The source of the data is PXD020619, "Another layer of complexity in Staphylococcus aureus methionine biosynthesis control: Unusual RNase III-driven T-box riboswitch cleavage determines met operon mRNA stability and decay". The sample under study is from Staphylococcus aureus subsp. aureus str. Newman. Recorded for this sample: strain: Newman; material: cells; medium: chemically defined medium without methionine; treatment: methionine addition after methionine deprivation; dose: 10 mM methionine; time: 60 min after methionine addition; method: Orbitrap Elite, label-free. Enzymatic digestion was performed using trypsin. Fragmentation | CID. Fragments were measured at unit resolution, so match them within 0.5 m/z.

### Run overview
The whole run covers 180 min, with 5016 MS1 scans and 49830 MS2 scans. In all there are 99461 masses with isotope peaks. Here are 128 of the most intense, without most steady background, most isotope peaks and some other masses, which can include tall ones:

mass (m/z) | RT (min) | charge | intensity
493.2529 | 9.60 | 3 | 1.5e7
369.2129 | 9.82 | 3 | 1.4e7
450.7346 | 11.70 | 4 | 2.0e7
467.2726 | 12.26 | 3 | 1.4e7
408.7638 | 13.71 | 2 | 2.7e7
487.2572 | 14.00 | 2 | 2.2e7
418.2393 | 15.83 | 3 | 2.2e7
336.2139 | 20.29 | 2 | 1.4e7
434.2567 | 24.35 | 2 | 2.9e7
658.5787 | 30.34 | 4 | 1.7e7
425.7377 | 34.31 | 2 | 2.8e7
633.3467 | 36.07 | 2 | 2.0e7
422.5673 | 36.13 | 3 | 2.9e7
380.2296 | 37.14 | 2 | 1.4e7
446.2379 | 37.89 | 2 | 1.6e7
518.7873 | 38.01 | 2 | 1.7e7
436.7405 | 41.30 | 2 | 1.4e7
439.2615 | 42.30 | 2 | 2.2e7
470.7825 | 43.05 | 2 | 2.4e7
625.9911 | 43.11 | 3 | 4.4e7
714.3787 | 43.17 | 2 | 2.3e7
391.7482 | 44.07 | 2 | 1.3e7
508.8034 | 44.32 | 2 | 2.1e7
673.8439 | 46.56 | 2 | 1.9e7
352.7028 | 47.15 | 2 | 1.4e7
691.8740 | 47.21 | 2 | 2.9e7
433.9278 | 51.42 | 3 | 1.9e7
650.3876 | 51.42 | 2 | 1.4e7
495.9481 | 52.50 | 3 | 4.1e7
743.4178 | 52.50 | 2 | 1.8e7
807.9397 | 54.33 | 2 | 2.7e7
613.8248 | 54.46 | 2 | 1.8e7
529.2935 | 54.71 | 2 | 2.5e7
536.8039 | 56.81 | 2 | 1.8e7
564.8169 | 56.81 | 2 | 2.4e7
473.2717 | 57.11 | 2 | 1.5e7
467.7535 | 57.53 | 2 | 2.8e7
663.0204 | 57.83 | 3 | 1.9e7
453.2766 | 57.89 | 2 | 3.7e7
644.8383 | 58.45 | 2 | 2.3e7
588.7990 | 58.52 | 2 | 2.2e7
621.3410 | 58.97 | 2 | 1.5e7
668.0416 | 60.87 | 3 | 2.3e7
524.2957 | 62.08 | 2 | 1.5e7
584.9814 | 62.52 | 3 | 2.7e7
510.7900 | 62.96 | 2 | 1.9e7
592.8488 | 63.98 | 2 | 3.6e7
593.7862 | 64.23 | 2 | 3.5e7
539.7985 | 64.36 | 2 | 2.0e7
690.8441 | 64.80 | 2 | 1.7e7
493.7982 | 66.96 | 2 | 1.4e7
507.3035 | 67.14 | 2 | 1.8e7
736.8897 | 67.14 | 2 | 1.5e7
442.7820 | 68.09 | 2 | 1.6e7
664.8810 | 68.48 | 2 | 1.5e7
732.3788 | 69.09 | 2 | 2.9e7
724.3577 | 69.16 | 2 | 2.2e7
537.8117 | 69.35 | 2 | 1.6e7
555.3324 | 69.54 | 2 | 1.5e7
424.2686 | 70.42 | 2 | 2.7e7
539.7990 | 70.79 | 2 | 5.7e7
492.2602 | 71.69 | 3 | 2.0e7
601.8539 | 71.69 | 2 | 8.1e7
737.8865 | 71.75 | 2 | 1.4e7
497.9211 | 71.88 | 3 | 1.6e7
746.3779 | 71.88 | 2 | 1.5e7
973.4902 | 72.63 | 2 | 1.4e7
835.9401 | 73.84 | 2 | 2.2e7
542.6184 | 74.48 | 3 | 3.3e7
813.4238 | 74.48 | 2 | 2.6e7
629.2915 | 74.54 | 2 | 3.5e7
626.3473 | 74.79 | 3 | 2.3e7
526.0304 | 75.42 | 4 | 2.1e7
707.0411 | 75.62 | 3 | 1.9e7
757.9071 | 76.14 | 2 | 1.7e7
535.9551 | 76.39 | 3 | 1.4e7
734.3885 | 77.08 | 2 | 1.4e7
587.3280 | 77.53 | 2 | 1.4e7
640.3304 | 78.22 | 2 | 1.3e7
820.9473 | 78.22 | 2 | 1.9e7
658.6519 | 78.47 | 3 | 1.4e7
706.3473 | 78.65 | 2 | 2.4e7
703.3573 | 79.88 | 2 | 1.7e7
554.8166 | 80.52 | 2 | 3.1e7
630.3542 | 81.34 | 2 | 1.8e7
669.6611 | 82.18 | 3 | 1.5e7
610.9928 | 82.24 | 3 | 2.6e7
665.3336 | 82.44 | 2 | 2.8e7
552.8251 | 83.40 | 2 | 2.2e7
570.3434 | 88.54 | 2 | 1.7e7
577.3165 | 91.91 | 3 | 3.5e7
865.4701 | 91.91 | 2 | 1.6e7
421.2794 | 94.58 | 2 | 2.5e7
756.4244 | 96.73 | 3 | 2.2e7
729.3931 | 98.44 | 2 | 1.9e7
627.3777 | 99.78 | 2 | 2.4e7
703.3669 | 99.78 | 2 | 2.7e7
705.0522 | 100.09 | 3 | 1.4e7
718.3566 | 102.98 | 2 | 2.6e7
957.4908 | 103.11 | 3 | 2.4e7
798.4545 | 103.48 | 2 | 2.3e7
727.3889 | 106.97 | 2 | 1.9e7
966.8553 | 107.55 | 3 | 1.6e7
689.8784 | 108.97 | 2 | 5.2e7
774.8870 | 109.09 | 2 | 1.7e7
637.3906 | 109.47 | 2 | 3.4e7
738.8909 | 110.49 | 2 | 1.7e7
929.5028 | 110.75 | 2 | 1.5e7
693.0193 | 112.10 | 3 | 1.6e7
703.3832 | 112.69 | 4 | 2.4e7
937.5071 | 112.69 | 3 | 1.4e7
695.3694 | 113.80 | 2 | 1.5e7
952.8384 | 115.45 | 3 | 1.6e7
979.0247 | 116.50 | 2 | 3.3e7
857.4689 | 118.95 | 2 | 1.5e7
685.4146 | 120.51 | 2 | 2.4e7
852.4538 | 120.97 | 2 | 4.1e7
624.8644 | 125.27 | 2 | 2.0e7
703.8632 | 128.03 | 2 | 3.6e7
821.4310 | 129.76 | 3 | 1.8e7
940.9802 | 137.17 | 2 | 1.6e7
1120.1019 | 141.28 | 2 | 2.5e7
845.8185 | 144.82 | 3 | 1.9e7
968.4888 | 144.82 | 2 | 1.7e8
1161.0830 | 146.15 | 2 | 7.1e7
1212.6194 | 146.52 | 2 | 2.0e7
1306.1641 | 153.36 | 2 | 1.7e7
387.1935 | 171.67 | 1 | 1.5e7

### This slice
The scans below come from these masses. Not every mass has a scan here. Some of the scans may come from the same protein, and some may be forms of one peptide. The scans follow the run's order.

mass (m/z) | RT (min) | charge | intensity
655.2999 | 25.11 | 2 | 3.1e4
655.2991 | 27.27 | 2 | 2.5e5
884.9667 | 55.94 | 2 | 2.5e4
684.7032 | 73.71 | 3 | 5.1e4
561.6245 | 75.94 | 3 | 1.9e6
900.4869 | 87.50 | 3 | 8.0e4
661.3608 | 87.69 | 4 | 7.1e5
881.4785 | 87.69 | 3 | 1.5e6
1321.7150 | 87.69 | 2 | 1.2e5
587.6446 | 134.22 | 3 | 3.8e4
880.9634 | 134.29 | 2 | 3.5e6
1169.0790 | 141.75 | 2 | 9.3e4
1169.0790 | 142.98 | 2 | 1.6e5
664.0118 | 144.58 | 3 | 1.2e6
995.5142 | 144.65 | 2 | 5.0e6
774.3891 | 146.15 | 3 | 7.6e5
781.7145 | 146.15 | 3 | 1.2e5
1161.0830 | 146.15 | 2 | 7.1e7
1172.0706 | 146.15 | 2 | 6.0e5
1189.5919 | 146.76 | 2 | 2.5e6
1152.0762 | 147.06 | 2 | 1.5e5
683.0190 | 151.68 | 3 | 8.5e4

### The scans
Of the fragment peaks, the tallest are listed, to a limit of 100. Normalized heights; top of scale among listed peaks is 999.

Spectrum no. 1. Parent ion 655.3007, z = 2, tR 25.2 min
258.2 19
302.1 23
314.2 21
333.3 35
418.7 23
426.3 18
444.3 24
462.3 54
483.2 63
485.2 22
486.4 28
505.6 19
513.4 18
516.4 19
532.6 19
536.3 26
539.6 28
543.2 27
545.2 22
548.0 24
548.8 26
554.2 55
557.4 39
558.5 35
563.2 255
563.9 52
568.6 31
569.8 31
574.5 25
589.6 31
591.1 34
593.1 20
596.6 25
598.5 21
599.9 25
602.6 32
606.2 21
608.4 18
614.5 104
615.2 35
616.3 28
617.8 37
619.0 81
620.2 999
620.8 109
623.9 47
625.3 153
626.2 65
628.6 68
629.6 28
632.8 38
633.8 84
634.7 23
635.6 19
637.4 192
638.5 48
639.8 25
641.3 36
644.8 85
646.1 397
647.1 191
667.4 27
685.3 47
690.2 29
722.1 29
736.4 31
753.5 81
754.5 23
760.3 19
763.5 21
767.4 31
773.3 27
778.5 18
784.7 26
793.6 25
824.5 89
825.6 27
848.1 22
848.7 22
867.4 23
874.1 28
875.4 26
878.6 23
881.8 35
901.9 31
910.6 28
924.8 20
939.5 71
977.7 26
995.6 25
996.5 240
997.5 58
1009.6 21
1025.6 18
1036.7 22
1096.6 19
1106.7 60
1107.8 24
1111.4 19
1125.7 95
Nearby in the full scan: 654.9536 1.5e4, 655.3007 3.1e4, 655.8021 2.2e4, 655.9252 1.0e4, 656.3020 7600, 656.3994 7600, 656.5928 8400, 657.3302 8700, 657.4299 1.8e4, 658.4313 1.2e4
Peaks accounted for: 333.3 -> y2 +EK[Carbamidomethyl] | 462.3 -> y3 +E | 625.3 -> y4 +Y | 753.5 -> y5 +Q | 824.5 -> y6 +A | 939.5 -> y7 +D | 996.5 -> y8 +G | 1125.7 -> y9 +E | 563.2 -> y9^2 | 620.2 -> y10^2 +L | 314.2 -> b3 +ALE | 486.4 -> b5 +GD | 557.4 -> b6 +A | 977.7 -> b9 +QYE | 1106.7 -> b10 +E | 444.3 -> y3-18 | 736.4 -> y5-17 | 667.4 -> b7-18 | 646.1 -> parent-18^2 | 626.2 -> y4+i | 754.5 -> y5+i | 825.6 -> y6+i | 997.5 -> y8+i | 1107.8 -> b10+i
What it could be:
- ALEGDAQYEEK[Carbamidomethyl] (very low)
- ALEGDAQYEE[Carbamidomethyl]K (very low)
- ALEGDAQYE[Carbamidomethyl]EK (very low)
The site of the modification is ambiguous.
Source protein: Elongation factor Tu (tuf, A6QEK0), if the peptide is right

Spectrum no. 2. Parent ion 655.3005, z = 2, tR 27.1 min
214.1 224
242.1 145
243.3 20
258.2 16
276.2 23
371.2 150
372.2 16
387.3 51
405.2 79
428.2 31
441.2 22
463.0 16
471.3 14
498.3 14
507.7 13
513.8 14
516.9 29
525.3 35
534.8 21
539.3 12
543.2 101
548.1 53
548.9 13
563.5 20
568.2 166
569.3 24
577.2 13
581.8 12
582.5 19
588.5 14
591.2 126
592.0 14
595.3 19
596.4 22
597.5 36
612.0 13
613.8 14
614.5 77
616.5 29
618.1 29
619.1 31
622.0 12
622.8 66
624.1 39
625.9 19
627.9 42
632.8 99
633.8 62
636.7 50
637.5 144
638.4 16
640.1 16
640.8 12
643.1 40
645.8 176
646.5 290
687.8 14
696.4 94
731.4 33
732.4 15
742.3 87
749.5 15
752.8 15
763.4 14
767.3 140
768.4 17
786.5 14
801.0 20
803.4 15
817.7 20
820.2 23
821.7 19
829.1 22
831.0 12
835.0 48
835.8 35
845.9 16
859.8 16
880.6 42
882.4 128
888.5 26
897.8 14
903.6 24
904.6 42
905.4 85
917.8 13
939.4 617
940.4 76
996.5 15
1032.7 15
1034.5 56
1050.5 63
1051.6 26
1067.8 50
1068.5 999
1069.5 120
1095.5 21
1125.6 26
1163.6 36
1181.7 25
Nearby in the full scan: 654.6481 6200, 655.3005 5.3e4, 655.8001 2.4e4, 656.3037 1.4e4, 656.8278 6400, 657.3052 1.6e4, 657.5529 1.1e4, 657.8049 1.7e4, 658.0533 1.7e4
Peaks accounted for: 276.2 -> y2 +EK | 405.2 -> y3 +E | 568.2 -> y4 +Y | 696.4 -> y5 +Q | 767.3 -> y6 +A | 882.4 -> y7 +D | 939.4 -> y8 +G | 1068.5 -> y9 +E | 534.8 -> y9^2 | 1181.7 -> y10 +L | 591.2 -> y10^2 | 242.1 -> b2 +[Carbamidomethyl]-AL | 371.2 -> b3 +E | 428.2 -> b4 +G | 543.2 -> b5 +D | 742.3 -> b7 +AQ | 905.4 -> b8 +Y | 1034.5 -> b9 +E | 387.3 -> y3-18 | 1050.5 -> y9-18 | 525.3 -> b5-18 | 888.5 -> b8-17 | 214.1 -> a2 | 646.5 -> parent-18^2 | 372.2 -> b3+i | 569.3 -> y4+i | 768.4 -> y6+i | 940.4 -> y8+i | 1051.6 -> y9-18+i | 1069.5 -> y9+i
What it could be:
- [Carbamidomethyl]-ALEGDAQYEEK (fairly high)
Source protein: Elongation factor Tu (tuf, A6QEK0)

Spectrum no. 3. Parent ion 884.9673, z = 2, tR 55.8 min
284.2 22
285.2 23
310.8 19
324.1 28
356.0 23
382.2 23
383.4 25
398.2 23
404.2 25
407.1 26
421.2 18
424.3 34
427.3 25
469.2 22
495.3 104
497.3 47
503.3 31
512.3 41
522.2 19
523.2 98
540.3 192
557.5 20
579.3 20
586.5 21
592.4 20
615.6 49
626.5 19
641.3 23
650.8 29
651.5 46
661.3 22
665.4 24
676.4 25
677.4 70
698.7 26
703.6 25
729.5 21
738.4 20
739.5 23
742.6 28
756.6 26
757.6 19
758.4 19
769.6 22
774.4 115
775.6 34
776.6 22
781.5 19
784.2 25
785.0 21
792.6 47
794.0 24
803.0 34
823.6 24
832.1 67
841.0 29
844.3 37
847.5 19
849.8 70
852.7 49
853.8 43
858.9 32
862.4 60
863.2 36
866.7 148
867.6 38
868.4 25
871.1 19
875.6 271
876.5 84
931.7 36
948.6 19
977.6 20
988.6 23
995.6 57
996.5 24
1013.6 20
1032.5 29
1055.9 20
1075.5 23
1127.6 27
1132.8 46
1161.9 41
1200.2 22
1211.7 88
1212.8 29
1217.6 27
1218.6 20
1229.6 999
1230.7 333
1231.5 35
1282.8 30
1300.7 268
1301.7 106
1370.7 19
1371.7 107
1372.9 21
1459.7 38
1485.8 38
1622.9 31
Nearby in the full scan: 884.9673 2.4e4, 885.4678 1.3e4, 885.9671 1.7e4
Peaks accounted for: 661.3 -> y5 | 774.4 -> y6 +P[Oxidation] | 875.6 -> y7 +T | 988.6 -> y8 +I | 1075.5 -> y9 +S | 1229.6 -> y11 +PG | 1300.7 -> y12 +A | 650.8 -> y12^2 | 1371.7 -> y13 +A | 285.2 -> b3 +GQV | 398.2 -> b4 +L | 469.2 -> b5 +A | 540.3 -> b6 +A | 781.5 -> b9 +PGS | 995.6 -> b11 +IT | 1622.9 -> b16 | 1211.7 -> y11-18 | 1282.8 -> y12-18 | 523.2 -> b6-17 | 676.4 -> b8-18 | 977.6 -> b11-18 | 512.3 -> a6 | 996.5 -> b11+i | 1212.8 -> y11-18+i | 1230.7 -> y11+i | 1301.7 -> y12+i | 1372.9 -> y13+i
What it could be:
- GQVLAAPGSITP[Oxidation]HTEFK (low)
- GQVLAAPGSITPH[Oxidation]TEFK (very low)
The site of the modification is ambiguous.
Source protein: Elongation factor Tu (tuf, A6QEK0), if the peptide is right

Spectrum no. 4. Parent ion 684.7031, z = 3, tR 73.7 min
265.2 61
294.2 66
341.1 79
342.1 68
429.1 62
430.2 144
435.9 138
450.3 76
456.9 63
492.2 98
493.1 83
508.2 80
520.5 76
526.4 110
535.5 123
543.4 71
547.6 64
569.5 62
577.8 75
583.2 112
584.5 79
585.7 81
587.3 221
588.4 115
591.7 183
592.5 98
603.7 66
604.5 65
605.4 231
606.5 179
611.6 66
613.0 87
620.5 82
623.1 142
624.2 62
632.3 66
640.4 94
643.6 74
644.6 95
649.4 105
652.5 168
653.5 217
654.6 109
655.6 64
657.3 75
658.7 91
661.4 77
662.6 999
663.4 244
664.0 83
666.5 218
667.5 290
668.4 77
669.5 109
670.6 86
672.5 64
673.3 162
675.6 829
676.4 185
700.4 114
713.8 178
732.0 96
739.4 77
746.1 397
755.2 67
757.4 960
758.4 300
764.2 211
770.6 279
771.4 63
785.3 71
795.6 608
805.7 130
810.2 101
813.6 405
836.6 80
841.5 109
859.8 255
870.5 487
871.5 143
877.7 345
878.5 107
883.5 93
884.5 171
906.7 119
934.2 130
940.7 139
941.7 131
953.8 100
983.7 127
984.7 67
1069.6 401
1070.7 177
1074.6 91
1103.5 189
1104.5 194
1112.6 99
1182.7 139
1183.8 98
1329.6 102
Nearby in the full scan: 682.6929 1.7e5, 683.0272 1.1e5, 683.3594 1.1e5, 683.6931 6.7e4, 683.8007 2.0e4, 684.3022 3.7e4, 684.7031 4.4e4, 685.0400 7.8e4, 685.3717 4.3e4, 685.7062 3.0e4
Peaks accounted for: 450.3 -> y4 | 587.3 -> y5 +H | 294.2 -> y5^2 | 700.4 -> y6 +L | 757.4 -> y7 +G | 870.5 -> y8 +I | 435.9 -> y8^2 | 983.7 -> y9 +I | 492.2 -> y9^2 | 1112.6 -> y10 +E | 764.2 -> y14^2 | 813.6 -> y15^2 +V | 877.7 -> y16^2 +K | 585.7 -> y16^3 | 934.2 -> y17^2 +I | 841.5 -> b8 | 940.7 -> b9 +V | 1069.6 -> b10 +E | 535.5 -> b10^2 | 1182.7 -> b11 +I | 591.7 -> b11^2 | 859.8 -> b16^2 | 953.8 -> b18^2 +TS | 739.4 -> y7-18 | 526.4 -> b5 or b10-18^2 | 588.4 -> y5+i | 758.4 -> y7+i | 871.5 -> y8+i | 984.7 -> y9+i | 1070.7 -> b10+i | 1183.8 -> b11+i
What it could be:
- GQIKVGEEVEIIGLHDTSK (high)
Source protein: Elongation factor Tu (tuf, A6QEK0)

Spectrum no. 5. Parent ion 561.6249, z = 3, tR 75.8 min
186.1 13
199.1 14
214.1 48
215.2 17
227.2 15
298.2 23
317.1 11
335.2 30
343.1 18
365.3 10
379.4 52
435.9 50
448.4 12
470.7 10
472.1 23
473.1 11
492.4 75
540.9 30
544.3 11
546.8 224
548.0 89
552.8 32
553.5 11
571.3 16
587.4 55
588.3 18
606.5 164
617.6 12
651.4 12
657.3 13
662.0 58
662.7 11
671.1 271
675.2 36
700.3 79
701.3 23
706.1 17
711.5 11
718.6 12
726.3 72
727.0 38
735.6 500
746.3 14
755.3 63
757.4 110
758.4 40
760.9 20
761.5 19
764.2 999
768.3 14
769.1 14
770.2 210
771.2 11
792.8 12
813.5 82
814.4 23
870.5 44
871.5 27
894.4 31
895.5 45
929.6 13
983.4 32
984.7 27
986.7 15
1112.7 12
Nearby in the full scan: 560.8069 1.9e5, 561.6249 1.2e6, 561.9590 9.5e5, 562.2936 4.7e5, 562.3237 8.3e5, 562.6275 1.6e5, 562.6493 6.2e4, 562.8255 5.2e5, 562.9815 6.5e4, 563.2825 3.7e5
Relative to scan 4, the neutral mass is about 369.23 Da lighter. Recurring here: that scan's y5, y7, y8, y8^2 and y14^2. Moved by the same mass, divided by the ion's charge: that scan's b8 to 472.1 (b4 here), b11 to 813.5 (b7 here), b16^2 to 675.2 (b12^2 here).
Peaks accounted for: 335.2 -> y3 +TSK | 587.4 -> y5 +HD | 757.4 -> y7 +GL | 379.4 -> y7^2 | 870.5 -> y8 +I | 435.9 -> y8^2 | 606.5 -> y11^2 +VEI | 671.1 -> y12^2 +E | 735.6 -> y13^2 +E | 764.2 -> y14^2 +G | 214.1 -> b2 +[Carbamidomethyl]-VG | 472.1 -> b4 +EE | 813.5 -> b7 +VEI | 675.2 -> b12^2 | 662.0 -> y12-18^2 | 726.3 -> y13-18^2 | 588.3 -> y5+i | 758.4 -> y7+i | 814.4 -> b7+i | 871.5 -> y8+i
What it could be:
- [Carbamidomethyl]-VGEEVEIIGLHDTSK (medium)
Source protein: Elongation factor Tu (tuf, A6QEK0), if the peptide is right

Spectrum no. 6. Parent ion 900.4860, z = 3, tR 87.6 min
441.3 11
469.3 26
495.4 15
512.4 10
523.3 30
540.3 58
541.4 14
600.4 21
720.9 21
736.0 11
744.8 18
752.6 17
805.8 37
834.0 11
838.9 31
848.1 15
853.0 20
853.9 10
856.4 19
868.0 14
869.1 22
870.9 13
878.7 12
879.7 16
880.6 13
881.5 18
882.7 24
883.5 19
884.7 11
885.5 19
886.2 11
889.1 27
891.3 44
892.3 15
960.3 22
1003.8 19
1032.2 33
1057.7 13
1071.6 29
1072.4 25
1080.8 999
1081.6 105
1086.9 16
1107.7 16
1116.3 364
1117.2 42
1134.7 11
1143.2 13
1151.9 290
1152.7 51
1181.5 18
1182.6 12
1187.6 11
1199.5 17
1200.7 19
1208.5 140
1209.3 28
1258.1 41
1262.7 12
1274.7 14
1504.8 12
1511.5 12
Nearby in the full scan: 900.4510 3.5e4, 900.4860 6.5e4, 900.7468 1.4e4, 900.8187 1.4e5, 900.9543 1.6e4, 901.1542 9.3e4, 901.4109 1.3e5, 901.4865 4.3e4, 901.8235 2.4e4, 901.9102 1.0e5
Peaks accounted for: 960.3 -> y16^2 | 1032.2 -> y18^2 +GS | 1080.8 -> y19^2 +P | 720.9 -> y19^3 | 1116.3 -> y20^2 +A | 1151.9 -> y21^2 +A | 1208.5 -> y22^2 +L | 805.8 -> y22^3 | 1258.1 -> y23^2 +V | 838.9 -> y23^3 | 469.3 -> b5 | 540.3 -> b6 +A | 1071.6 -> y19-18^2 | 523.3 -> b6-17 | 541.4 -> b6+i
What it could be:
- GQVLAAPGSITPHTEFKAE[Carbamidomethyl]VYVLSK (very low)
- GQVLAAPGSITPHTEFK[Carbamidomethyl]AEVYVLSK (very low)
- GQVLAAPGSITPH[Carbamidomethyl]TEFKAEVYVLSK (very low)
The site of the modification is ambiguous.
Source protein: Elongation factor Tu (tuf, A6QEK0), if the peptide is right

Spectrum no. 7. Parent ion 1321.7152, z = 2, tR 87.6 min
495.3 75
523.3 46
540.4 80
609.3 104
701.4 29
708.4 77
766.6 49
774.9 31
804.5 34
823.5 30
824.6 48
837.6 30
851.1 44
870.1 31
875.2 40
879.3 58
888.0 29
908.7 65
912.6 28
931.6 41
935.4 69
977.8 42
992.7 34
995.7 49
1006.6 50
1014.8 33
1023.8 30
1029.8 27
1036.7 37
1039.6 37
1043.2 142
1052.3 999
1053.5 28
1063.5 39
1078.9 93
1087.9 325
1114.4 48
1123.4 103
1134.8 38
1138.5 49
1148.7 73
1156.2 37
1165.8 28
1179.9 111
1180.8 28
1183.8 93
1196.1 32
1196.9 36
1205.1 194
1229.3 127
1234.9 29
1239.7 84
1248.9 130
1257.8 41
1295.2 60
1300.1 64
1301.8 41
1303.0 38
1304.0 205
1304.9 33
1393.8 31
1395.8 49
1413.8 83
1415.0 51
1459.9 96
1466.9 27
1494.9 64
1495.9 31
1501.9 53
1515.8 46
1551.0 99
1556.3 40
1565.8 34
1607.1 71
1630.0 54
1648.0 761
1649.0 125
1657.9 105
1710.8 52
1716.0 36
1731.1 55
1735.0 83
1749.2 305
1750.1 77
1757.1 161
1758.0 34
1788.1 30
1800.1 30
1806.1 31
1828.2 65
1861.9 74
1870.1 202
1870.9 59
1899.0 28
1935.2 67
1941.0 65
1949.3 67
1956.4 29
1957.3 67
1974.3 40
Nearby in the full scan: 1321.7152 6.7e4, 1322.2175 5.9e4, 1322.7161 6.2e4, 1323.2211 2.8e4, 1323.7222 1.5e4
Peaks accounted for: 609.3 -> y5 | 708.4 -> y6 +V | 837.6 -> y7 +E | 908.7 -> y8 +A | 1036.7 -> y9 +K | 1183.8 -> y10 +F | 1413.8 -> y12 +TE | 1551.0 -> y13 +H | 1648.0 -> y14 +P | 1749.2 -> y15 +T | 1861.9 -> y16 +I | 1052.3 -> y19^2 +PGS | 1087.9 -> y20^2 +A | 1123.4 -> y21^2 +A | 1179.9 -> y22^2 +L | 1229.3 -> y23^2 +V | 540.4 -> b6 | 995.7 -> b11 | 1459.9 -> b15 | 1735.0 -> b17 +FK | 1806.1 -> b18 +A | 1935.2 -> b19 +E | 1205.1 -> b23^2 | 1248.9 -> b24^2 +S | 1165.8 -> y10-18 | 1395.8 -> y12-18 | 1630.0 -> y14-18 | 1731.1 -> y15-18 | 1043.2 -> y19-18^2 | 1078.9 -> y20-18^2 | 523.3 -> b6-17 | 977.8 -> b11-18 | 1788.1 -> b18-18 | 1239.7 -> b24-18^2 | 1415.0 -> y12+i | 1649.0 -> y14+i | 1750.1 -> y15+i
What it could be:
- GQVLAAPGSITPHTEFKAEVYVLSK (high)
Source protein: Elongation factor Tu (tuf, A6QEK0)

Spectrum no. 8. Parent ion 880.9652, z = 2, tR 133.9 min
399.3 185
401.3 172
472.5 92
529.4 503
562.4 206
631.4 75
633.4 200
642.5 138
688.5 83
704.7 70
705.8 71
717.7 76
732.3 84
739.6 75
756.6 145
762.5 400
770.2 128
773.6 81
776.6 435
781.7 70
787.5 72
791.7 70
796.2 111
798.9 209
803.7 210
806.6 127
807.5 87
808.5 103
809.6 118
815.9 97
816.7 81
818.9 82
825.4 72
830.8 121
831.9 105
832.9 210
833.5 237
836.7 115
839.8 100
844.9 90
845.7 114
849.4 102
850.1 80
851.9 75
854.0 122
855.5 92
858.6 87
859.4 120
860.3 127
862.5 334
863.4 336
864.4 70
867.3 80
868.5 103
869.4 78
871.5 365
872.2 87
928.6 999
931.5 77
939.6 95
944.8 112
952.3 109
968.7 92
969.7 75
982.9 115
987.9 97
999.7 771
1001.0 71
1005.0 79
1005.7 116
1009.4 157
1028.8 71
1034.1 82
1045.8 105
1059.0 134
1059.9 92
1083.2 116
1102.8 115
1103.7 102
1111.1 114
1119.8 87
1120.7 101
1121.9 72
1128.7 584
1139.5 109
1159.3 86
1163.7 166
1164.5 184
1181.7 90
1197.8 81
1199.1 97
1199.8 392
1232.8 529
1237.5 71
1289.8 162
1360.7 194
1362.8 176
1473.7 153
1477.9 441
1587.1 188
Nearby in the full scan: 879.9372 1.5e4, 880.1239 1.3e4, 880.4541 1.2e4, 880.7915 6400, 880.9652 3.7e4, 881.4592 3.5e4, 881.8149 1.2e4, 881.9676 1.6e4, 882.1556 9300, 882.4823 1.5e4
Peaks accounted for: 401.3 -> y3 +LLR | 472.5 -> y4 +A | 529.4 -> y5 +G | 642.5 -> y6 +I | 756.6 -> y7 +N | 871.5 -> y8 +D | 928.6 -> y9 +G | 999.7 -> y10 +A | 1128.7 -> y11 +E | 1199.8 -> y12 +A | 1362.8 -> y13 +Y | 1477.9 -> y14 +D | 796.2 -> y15^2 +L | 399.3 -> b3 +[Carbamidomethyl]-LLD | 562.4 -> b4 +Y | 633.4 -> b5 +A | 762.5 -> b6 +E | 833.5 -> b7 +A | 1232.8 -> b11 | 1289.8 -> b12 +G | 1360.7 -> b13 +A | 1473.7 -> b14 +L | 1181.7 -> y12-18 | 872.2 -> parent-18^2
What it could be:
- [Carbamidomethyl]-LLDYAEAGDNIGALLR (fairly high)
Source protein: Elongation factor Tu (tuf, A6QEK0)

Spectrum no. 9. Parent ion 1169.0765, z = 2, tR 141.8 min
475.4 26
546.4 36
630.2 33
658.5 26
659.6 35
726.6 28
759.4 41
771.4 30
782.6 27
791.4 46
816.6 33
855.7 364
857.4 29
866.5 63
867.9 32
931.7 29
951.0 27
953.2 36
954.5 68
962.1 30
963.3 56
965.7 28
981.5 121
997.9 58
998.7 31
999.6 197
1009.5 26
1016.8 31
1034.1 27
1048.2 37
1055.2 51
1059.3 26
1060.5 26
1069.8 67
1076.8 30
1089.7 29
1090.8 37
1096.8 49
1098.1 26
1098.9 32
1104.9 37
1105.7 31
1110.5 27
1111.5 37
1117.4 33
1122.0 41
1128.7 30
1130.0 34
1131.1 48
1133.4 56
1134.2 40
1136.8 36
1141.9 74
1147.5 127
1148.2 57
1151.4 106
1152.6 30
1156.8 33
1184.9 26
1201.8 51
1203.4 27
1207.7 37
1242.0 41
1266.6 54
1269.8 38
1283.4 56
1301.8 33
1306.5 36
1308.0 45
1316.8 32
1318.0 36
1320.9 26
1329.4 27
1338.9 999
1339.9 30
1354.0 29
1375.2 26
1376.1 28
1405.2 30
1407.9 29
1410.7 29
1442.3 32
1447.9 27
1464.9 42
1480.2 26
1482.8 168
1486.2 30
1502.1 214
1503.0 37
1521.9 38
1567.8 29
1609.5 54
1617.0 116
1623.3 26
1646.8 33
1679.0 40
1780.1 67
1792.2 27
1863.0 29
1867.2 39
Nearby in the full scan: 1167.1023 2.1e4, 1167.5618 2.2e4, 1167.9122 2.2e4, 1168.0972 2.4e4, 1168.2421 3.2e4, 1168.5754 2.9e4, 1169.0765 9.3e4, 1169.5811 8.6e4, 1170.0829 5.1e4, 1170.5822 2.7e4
Peaks accounted for: none made
What it could be: no reliable match

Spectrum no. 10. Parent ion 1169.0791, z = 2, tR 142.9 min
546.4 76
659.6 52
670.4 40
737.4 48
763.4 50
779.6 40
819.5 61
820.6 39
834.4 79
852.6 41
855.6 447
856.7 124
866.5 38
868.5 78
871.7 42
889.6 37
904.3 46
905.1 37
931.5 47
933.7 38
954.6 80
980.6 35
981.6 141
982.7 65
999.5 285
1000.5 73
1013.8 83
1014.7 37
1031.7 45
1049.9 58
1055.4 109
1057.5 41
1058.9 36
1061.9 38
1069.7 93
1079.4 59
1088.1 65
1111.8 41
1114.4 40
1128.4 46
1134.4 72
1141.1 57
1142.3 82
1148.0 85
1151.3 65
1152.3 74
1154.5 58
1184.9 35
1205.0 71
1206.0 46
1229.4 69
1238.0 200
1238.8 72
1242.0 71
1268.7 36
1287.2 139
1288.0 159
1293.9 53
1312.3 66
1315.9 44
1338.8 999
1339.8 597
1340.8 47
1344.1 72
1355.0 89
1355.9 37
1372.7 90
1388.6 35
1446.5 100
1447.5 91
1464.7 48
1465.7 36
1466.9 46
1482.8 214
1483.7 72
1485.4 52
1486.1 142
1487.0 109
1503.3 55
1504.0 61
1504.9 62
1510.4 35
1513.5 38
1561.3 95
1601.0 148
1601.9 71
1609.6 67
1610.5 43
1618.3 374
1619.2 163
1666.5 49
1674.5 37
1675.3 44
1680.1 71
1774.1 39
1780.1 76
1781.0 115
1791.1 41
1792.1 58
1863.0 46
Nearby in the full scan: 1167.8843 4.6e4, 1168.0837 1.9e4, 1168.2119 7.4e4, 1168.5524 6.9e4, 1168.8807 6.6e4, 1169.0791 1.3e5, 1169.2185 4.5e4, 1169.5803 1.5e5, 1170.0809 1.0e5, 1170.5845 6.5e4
Peaks accounted for: none made
What it could be: unknown

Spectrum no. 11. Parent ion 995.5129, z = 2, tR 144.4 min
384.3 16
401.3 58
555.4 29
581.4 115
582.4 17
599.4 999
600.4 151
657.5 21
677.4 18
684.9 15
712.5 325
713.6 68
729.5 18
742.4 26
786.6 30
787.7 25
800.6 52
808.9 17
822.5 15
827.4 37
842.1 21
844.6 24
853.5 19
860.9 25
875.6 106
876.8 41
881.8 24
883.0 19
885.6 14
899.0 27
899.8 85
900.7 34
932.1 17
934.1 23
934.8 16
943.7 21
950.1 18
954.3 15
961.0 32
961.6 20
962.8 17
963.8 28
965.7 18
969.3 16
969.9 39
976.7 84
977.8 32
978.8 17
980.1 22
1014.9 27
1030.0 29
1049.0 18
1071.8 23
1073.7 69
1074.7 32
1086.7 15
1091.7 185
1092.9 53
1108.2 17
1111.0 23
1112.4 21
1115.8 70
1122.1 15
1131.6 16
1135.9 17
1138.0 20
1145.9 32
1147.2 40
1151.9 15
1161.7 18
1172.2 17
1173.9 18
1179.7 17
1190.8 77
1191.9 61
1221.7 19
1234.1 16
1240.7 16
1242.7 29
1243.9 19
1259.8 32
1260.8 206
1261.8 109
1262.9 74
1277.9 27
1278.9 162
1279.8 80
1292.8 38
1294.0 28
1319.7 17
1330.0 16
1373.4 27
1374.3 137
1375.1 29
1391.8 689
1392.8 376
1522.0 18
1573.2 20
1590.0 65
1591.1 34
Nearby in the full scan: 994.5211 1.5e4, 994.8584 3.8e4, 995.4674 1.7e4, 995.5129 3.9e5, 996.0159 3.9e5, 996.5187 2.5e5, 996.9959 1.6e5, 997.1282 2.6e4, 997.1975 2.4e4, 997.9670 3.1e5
Peaks accounted for: 401.3 -> y3 +PER | 599.4 -> y5 +PT | 712.5 -> y6 +I | 875.6 -> y7 +Y | 976.7 -> y8 +T | 1091.7 -> y9 +D | 1190.8 -> y10 +V | 1261.8 -> y11 +A | 600.4 -> b5 | 800.6 -> b7 +EA | 899.8 -> b8 +V | 1115.8 -> b10 +DT | 1278.9 -> b11 +Y | 1391.8 -> b12 +I | 1590.0 -> b14 +PT | 581.4 -> y5-18 | 1073.7 -> y9-18 | 1260.8 -> b11-18 | 713.6 -> y6+i | 876.8 -> y7+i | 900.7 -> b8+i | 977.8 -> y8+i | 1191.9 -> y10+i | 1262.9 -> y11+i | 1279.8 -> b11+i | 1392.8 -> b12+i | 1591.1 -> b14+i
What it could be:
- ILELMEAVDTYIPTPER (high)
Source protein: Elongation factor Tu (tuf, A6QEK0)

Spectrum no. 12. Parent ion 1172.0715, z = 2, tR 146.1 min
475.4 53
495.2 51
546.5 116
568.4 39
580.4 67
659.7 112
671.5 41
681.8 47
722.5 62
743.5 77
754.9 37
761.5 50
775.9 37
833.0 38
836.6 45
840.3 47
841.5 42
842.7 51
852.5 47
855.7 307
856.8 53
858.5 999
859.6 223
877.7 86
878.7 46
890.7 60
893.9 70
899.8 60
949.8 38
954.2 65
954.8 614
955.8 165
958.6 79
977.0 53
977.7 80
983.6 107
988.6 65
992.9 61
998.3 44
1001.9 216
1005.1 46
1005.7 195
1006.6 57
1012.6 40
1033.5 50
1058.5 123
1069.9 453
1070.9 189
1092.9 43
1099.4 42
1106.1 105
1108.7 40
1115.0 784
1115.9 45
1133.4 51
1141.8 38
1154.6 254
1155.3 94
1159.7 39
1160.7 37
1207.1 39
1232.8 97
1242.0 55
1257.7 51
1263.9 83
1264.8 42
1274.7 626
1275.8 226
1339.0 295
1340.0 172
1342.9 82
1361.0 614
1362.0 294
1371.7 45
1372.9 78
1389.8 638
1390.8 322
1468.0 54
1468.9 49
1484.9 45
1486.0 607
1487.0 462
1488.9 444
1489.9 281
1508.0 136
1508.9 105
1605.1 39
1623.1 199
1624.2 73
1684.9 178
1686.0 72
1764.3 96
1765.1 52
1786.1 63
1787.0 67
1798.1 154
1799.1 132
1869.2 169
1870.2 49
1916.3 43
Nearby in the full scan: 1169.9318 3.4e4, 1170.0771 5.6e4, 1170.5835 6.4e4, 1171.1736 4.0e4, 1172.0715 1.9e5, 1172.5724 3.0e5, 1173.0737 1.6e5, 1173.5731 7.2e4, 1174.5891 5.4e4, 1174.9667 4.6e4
Peaks accounted for: 475.4 -> y5 | 546.5 -> y6 +A | 659.7 -> y7 +I | 855.7 -> y9 +PV | 954.8 -> y10 +V | 1069.9 -> y11 +D | 1242.0 -> y13 +GD | 1339.0 -> y14 +P | 1486.0 -> y15 +F | 1764.3 -> y17 +YD | 1001.9 -> y19^2 +SE[Cation:Na] | 1058.5 -> y20^2 +L | 1115.0 -> y21^2 +L | 580.4 -> b5 | 743.5 -> b6 +Y | 858.5 -> b7 +D | 1005.7 -> b8 +F | 1159.7 -> b10 +PG | 1274.7 -> b11 +D | 1389.8 -> b12 +D | 1488.9 -> b13 +V | 1684.9 -> b15 +PV | 1798.1 -> b16 +I | 1869.2 -> b17 +A | 1468.0 -> y15-18 | 1141.8 -> b10-18 | 1371.7 -> b12-18 | 977.7 -> a8 | 856.8 -> y9+i | 859.6 -> b7+i | 955.8 -> y10+i | 1006.6 -> b8+i | 1070.9 -> y11+i | 1275.8 -> b11+i | 1340.0 -> y14+i | 1390.8 -> b12+i | 1487.0 -> y15+i | 1489.9 -> b13+i | 1686.0 -> b15+i | 1765.1 -> y17+i | 1799.1 -> b16+i | 1870.2 -> b17+i
What it could be:
- DLLSEYDFPGDDVPVIAGSALK, carrying a sodium ion in place of a proton (+21.982 Da) at an undetermined site (fairly high)
Source protein: Elongation factor Tu (tuf, A6QEK0)

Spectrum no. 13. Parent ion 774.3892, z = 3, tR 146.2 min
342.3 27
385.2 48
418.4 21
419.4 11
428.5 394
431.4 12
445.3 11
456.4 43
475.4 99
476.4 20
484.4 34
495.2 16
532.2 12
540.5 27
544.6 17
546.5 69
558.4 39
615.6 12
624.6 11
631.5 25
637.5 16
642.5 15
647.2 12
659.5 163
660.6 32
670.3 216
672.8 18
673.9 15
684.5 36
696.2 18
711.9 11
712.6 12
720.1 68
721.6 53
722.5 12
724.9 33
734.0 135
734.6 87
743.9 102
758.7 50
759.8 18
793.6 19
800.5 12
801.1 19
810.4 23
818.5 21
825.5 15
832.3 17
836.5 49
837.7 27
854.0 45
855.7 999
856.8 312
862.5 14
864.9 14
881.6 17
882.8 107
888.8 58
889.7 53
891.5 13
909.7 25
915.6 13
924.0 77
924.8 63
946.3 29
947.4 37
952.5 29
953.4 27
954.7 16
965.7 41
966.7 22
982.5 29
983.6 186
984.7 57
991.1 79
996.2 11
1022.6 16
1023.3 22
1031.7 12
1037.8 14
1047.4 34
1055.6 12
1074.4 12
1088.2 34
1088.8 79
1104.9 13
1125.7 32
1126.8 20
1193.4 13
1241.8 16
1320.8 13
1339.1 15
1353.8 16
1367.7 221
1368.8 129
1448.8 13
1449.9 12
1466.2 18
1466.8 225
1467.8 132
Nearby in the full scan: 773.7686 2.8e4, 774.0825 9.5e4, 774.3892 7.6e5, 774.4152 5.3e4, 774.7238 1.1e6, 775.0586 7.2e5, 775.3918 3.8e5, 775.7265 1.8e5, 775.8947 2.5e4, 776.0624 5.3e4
Compared with scan 12, the neutral mass is about 21.98 Da lighter. Recurring here: that scan's y5, y6, y7 and y9. Moved by the same mass: that scan's b5 to 558.4, b6 to 721.6, b7 to 836.5, b8 to 983.6, b12 to 1367.7.
Peaks accounted for: 418.4 -> y4 | 475.4 -> y5 +G | 546.5 -> y6 +A | 659.5 -> y7 +I | 758.7 -> y8 +V | 855.7 -> y9 +P | 428.5 -> y9^2 | 670.3 -> y14^2 | 743.9 -> y15^2 +F | 882.8 -> y17^2 +YD | 1047.4 -> y20^2 +LSE | 342.3 -> b3 +DLL | 558.4 -> b5 +SE | 721.6 -> b6 +Y | 836.5 -> b7 +D | 983.6 -> b8 +F | 1367.7 -> b12 | 684.5 -> b12^2 | 1466.8 -> b13 +V | 734.0 -> b13^2 | 888.8 -> b16^2 +PVI | 924.0 -> b17^2 +A | 952.5 -> b18^2 +G | 1088.2 -> b21^2 +SAL | 540.5 -> b5-18 | 818.5 -> b7-18 | 965.7 -> b8-18 | 724.9 -> b13-18^2 | 476.4 -> y5+i | 660.6 -> y7+i | 722.5 -> b6+i | 759.8 -> y8+i | 856.8 -> y9+i | 966.7 -> b8-18+i | 984.7 -> b8+i | 1368.8 -> b12+i | 1467.8 -> b13+i
What it could be:
- DLLSEYDFPGDDVPVIAGSALK (high)
Source protein: Elongation factor Tu (tuf, A6QEK0)

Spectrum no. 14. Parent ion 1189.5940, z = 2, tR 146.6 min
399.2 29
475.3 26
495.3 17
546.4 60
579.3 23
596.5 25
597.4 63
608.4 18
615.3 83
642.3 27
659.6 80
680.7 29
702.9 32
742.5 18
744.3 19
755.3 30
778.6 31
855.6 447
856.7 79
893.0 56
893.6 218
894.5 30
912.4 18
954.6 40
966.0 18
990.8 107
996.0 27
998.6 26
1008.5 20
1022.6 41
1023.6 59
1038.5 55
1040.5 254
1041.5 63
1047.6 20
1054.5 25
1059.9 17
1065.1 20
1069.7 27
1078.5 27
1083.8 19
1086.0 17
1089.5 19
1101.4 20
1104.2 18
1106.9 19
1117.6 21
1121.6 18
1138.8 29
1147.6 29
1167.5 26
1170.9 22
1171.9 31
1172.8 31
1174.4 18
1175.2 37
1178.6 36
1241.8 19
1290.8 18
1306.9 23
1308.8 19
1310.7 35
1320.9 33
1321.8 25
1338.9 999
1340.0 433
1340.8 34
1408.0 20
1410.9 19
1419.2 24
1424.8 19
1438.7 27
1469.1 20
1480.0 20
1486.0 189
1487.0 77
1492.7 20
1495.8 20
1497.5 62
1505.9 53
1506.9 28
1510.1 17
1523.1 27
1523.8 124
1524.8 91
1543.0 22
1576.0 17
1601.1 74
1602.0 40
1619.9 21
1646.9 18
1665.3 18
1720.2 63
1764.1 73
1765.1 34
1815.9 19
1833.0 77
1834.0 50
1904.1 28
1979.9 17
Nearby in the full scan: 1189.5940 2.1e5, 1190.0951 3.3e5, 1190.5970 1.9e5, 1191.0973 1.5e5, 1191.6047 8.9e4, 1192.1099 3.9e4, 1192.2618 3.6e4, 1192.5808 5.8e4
Against scan 13, the neutral mass is about 57.03 Da heavier. Shared peaks include scan 13's y5, y6, y7 and y9. Shifted by that mass: scan 13's b3 to 399.2, b5 to 615.3, b6 to 778.6, b7 to 893.6, b8 to 1040.5.
Peaks accounted for: 475.3 -> y5 | 546.4 -> y6 +A | 659.6 -> y7 +I | 855.6 -> y9 +PV | 954.6 -> y10 +V | 1069.7 -> y11 +D | 1338.9 -> y14 +PGD | 1486.0 -> y15 +F | 1601.1 -> y16 +D | 1764.1 -> y17 +Y | 990.8 -> y19^2 +SE | 399.2 -> b3 +[Carbamidomethyl]-DLL | 615.3 -> b5 +SE | 778.6 -> b6 +Y | 893.6 -> b7 +D | 1040.5 -> b8 +F | 1523.8 -> b13 | 1833.0 -> b16 +PVI | 1904.1 -> b17 +A | 1320.9 -> y14-18 | 597.4 -> b5-18 | 1022.6 -> b8-18 | 1505.9 -> b13-18 | 1495.8 -> a13 | 856.7 -> y9+i | 894.5 -> b7+i | 1041.5 -> b8+i | 1340.0 -> y14+i | 1487.0 -> y15+i | 1506.9 -> b13-18+i | 1524.8 -> b13+i | 1602.0 -> y16+i | 1765.1 -> y17+i | 1834.0 -> b16+i
What it could be:
- [Carbamidomethyl]-DLLSEYDFPGDDVPVIAGSALK (medium)
Source protein: Elongation factor Tu (tuf, A6QEK0), if the peptide is right

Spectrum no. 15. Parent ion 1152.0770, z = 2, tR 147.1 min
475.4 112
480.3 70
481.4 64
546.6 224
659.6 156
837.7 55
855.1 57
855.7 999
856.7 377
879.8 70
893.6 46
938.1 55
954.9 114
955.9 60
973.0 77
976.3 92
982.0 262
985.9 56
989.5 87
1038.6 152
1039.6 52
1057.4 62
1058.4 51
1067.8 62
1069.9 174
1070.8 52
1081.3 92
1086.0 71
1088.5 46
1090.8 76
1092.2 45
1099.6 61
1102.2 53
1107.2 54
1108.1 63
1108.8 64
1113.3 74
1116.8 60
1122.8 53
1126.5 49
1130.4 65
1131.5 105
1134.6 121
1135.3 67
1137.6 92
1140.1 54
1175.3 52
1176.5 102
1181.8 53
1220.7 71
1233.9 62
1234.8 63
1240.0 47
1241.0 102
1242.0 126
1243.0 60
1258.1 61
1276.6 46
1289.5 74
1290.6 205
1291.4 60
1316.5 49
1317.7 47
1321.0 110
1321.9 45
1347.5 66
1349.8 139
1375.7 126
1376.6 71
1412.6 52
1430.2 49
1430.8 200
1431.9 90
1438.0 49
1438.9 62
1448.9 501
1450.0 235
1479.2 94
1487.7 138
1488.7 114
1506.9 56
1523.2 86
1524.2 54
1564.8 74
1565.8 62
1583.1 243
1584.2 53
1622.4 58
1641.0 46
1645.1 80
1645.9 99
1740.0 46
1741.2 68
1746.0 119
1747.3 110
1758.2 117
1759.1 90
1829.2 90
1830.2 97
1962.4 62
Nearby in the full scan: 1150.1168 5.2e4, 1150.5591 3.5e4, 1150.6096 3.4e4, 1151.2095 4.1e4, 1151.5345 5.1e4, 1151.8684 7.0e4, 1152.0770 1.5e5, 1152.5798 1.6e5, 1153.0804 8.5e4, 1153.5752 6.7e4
Compared with scan 13, this peptide measures about 18.01 Da lighter. The peaks in common include scan 13's y5, y6, y7 and y9. Shifted by that mass: that scan's b12 to 1349.8, b13 to 1448.9.
Peaks accounted for: 475.4 -> y5 | 546.6 -> y6 +A | 659.6 -> y7 +I | 855.7 -> y9 +PV | 954.9 -> y10 +V | 1069.9 -> y11 +D | 1242.0 -> y13 +GD | 1583.1 -> y16 +D[Dehydrated]FP | 1746.0 -> y17 +Y | 1234.8 -> b11 | 1349.8 -> b12 +D | 1448.9 -> b13 +V | 1645.1 -> b15 +PV | 1829.2 -> b17 +IA | 837.7 -> y9-18 | 1321.0 -> y14-18 | 1430.8 -> b13-18 | 1740.0 -> b16-18 | 856.7 -> y9+i | 955.9 -> y10+i | 1070.8 -> y11+i | 1243.0 -> y13+i | 1431.9 -> b13-18+i | 1450.0 -> b13+i | 1584.2 -> y16+i | 1645.9 -> b15+i | 1830.2 -> b17+i
What it could be:
- DLLSEYD[Dehydrated]FPGDDVPVIAGSALK (low)
- DLLSEYDFPGD[Dehydrated]DVPVIAGSALK (very low)
The site of the modification is ambiguous.
Source protein: Elongation factor Tu (tuf, A6QEK0), if the peptide is right

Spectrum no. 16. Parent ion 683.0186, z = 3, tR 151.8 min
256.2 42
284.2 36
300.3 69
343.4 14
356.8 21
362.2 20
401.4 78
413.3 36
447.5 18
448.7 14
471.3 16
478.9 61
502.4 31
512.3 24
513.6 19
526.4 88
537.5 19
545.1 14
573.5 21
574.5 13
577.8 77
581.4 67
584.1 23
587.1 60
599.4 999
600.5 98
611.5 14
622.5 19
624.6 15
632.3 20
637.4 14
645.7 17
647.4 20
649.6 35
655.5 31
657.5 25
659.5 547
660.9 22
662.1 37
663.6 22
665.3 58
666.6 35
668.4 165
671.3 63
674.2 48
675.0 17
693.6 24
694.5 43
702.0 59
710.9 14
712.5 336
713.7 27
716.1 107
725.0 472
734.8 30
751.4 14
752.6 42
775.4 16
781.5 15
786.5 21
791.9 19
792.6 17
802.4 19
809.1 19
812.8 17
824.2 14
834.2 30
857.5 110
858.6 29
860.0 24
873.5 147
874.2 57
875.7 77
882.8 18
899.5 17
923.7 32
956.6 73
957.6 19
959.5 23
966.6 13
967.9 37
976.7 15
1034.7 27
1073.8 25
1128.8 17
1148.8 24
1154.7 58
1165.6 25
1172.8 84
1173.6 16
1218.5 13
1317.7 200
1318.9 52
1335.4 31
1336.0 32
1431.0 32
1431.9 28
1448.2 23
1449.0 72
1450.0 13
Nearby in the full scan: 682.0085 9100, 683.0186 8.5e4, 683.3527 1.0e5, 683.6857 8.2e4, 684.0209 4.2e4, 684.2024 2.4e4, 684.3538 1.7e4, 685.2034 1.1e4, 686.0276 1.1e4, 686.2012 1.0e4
Peaks accounted for: none made
What it could be: no peptide assigned

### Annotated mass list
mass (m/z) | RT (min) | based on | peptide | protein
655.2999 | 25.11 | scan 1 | ALEGDAQYEEK[Carbamidomethyl] (only a guess) | tuf, if the peptide is right
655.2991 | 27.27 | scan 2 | [Carbamidomethyl]-ALEGDAQYEEK | tuf
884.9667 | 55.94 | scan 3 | GQVLAAPGSITP[Oxidation]HTEFK (uncertain) | tuf, if the peptide is right
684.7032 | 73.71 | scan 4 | GQIKVGEEVEIIGLHDTSK | tuf
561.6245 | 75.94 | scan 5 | [Carbamidomethyl]-VGEEVEIIGLHDTSK (uncertain) | tuf, if the peptide is right
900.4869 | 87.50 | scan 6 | GQVLAAPGSITPHTEFKAE[Carbamidomethyl]VYVLSK (only a guess) | tuf, if the peptide is right
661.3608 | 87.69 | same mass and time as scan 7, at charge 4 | GQVLAAPGSITPHTEFKAEVYVLSK | tuf
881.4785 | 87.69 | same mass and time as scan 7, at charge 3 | GQVLAAPGSITPHTEFKAEVYVLSK | tuf
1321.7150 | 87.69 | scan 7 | GQVLAAPGSITPHTEFKAEVYVLSK | tuf
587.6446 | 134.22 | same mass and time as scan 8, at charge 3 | [Carbamidomethyl]-LLDYAEAGDNIGALLR | tuf
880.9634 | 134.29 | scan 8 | [Carbamidomethyl]-LLDYAEAGDNIGALLR | tuf
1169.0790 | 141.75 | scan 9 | unassigned | -
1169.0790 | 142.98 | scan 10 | unassigned | -
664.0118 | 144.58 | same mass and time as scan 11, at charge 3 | ILELMEAVDTYIPTPER | tuf
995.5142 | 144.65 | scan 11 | ILELMEAVDTYIPTPER | tuf
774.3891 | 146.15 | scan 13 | DLLSEYDFPGDDVPVIAGSALK | tuf
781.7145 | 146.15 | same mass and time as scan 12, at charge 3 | DLLSEYDFPGDDVPVIAGSALK with a sodium ion in place of a proton (+21.982 Da) (unlocalised) | tuf
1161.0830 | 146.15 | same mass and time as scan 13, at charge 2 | DLLSEYDFPGDDVPVIAGSALK | tuf
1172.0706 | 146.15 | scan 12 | DLLSEYDFPGDDVPVIAGSALK, carrying a sodium ion in place of a proton (+21.982 Da) at an undetermined site | tuf
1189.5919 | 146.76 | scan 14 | [Carbamidomethyl]-DLLSEYDFPGDDVPVIAGSALK (uncertain) | tuf, if the peptide is right
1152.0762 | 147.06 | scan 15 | DLLSEYD[Dehydrated]FPGDDVPVIAGSALK (uncertain) | tuf, if the peptide is right
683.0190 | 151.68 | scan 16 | unassigned | -

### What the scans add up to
- Scans 2, 4, 7, 8, 11, 12 and 13: 6 peptides of Elongation factor Tu (tuf, A6QEK0). These scans cover residues 156-205, 235-253, 265-280 and 290-314 of its 394 residues. Scans 1, 3, 5, 6, 14 and 15 may belong here too.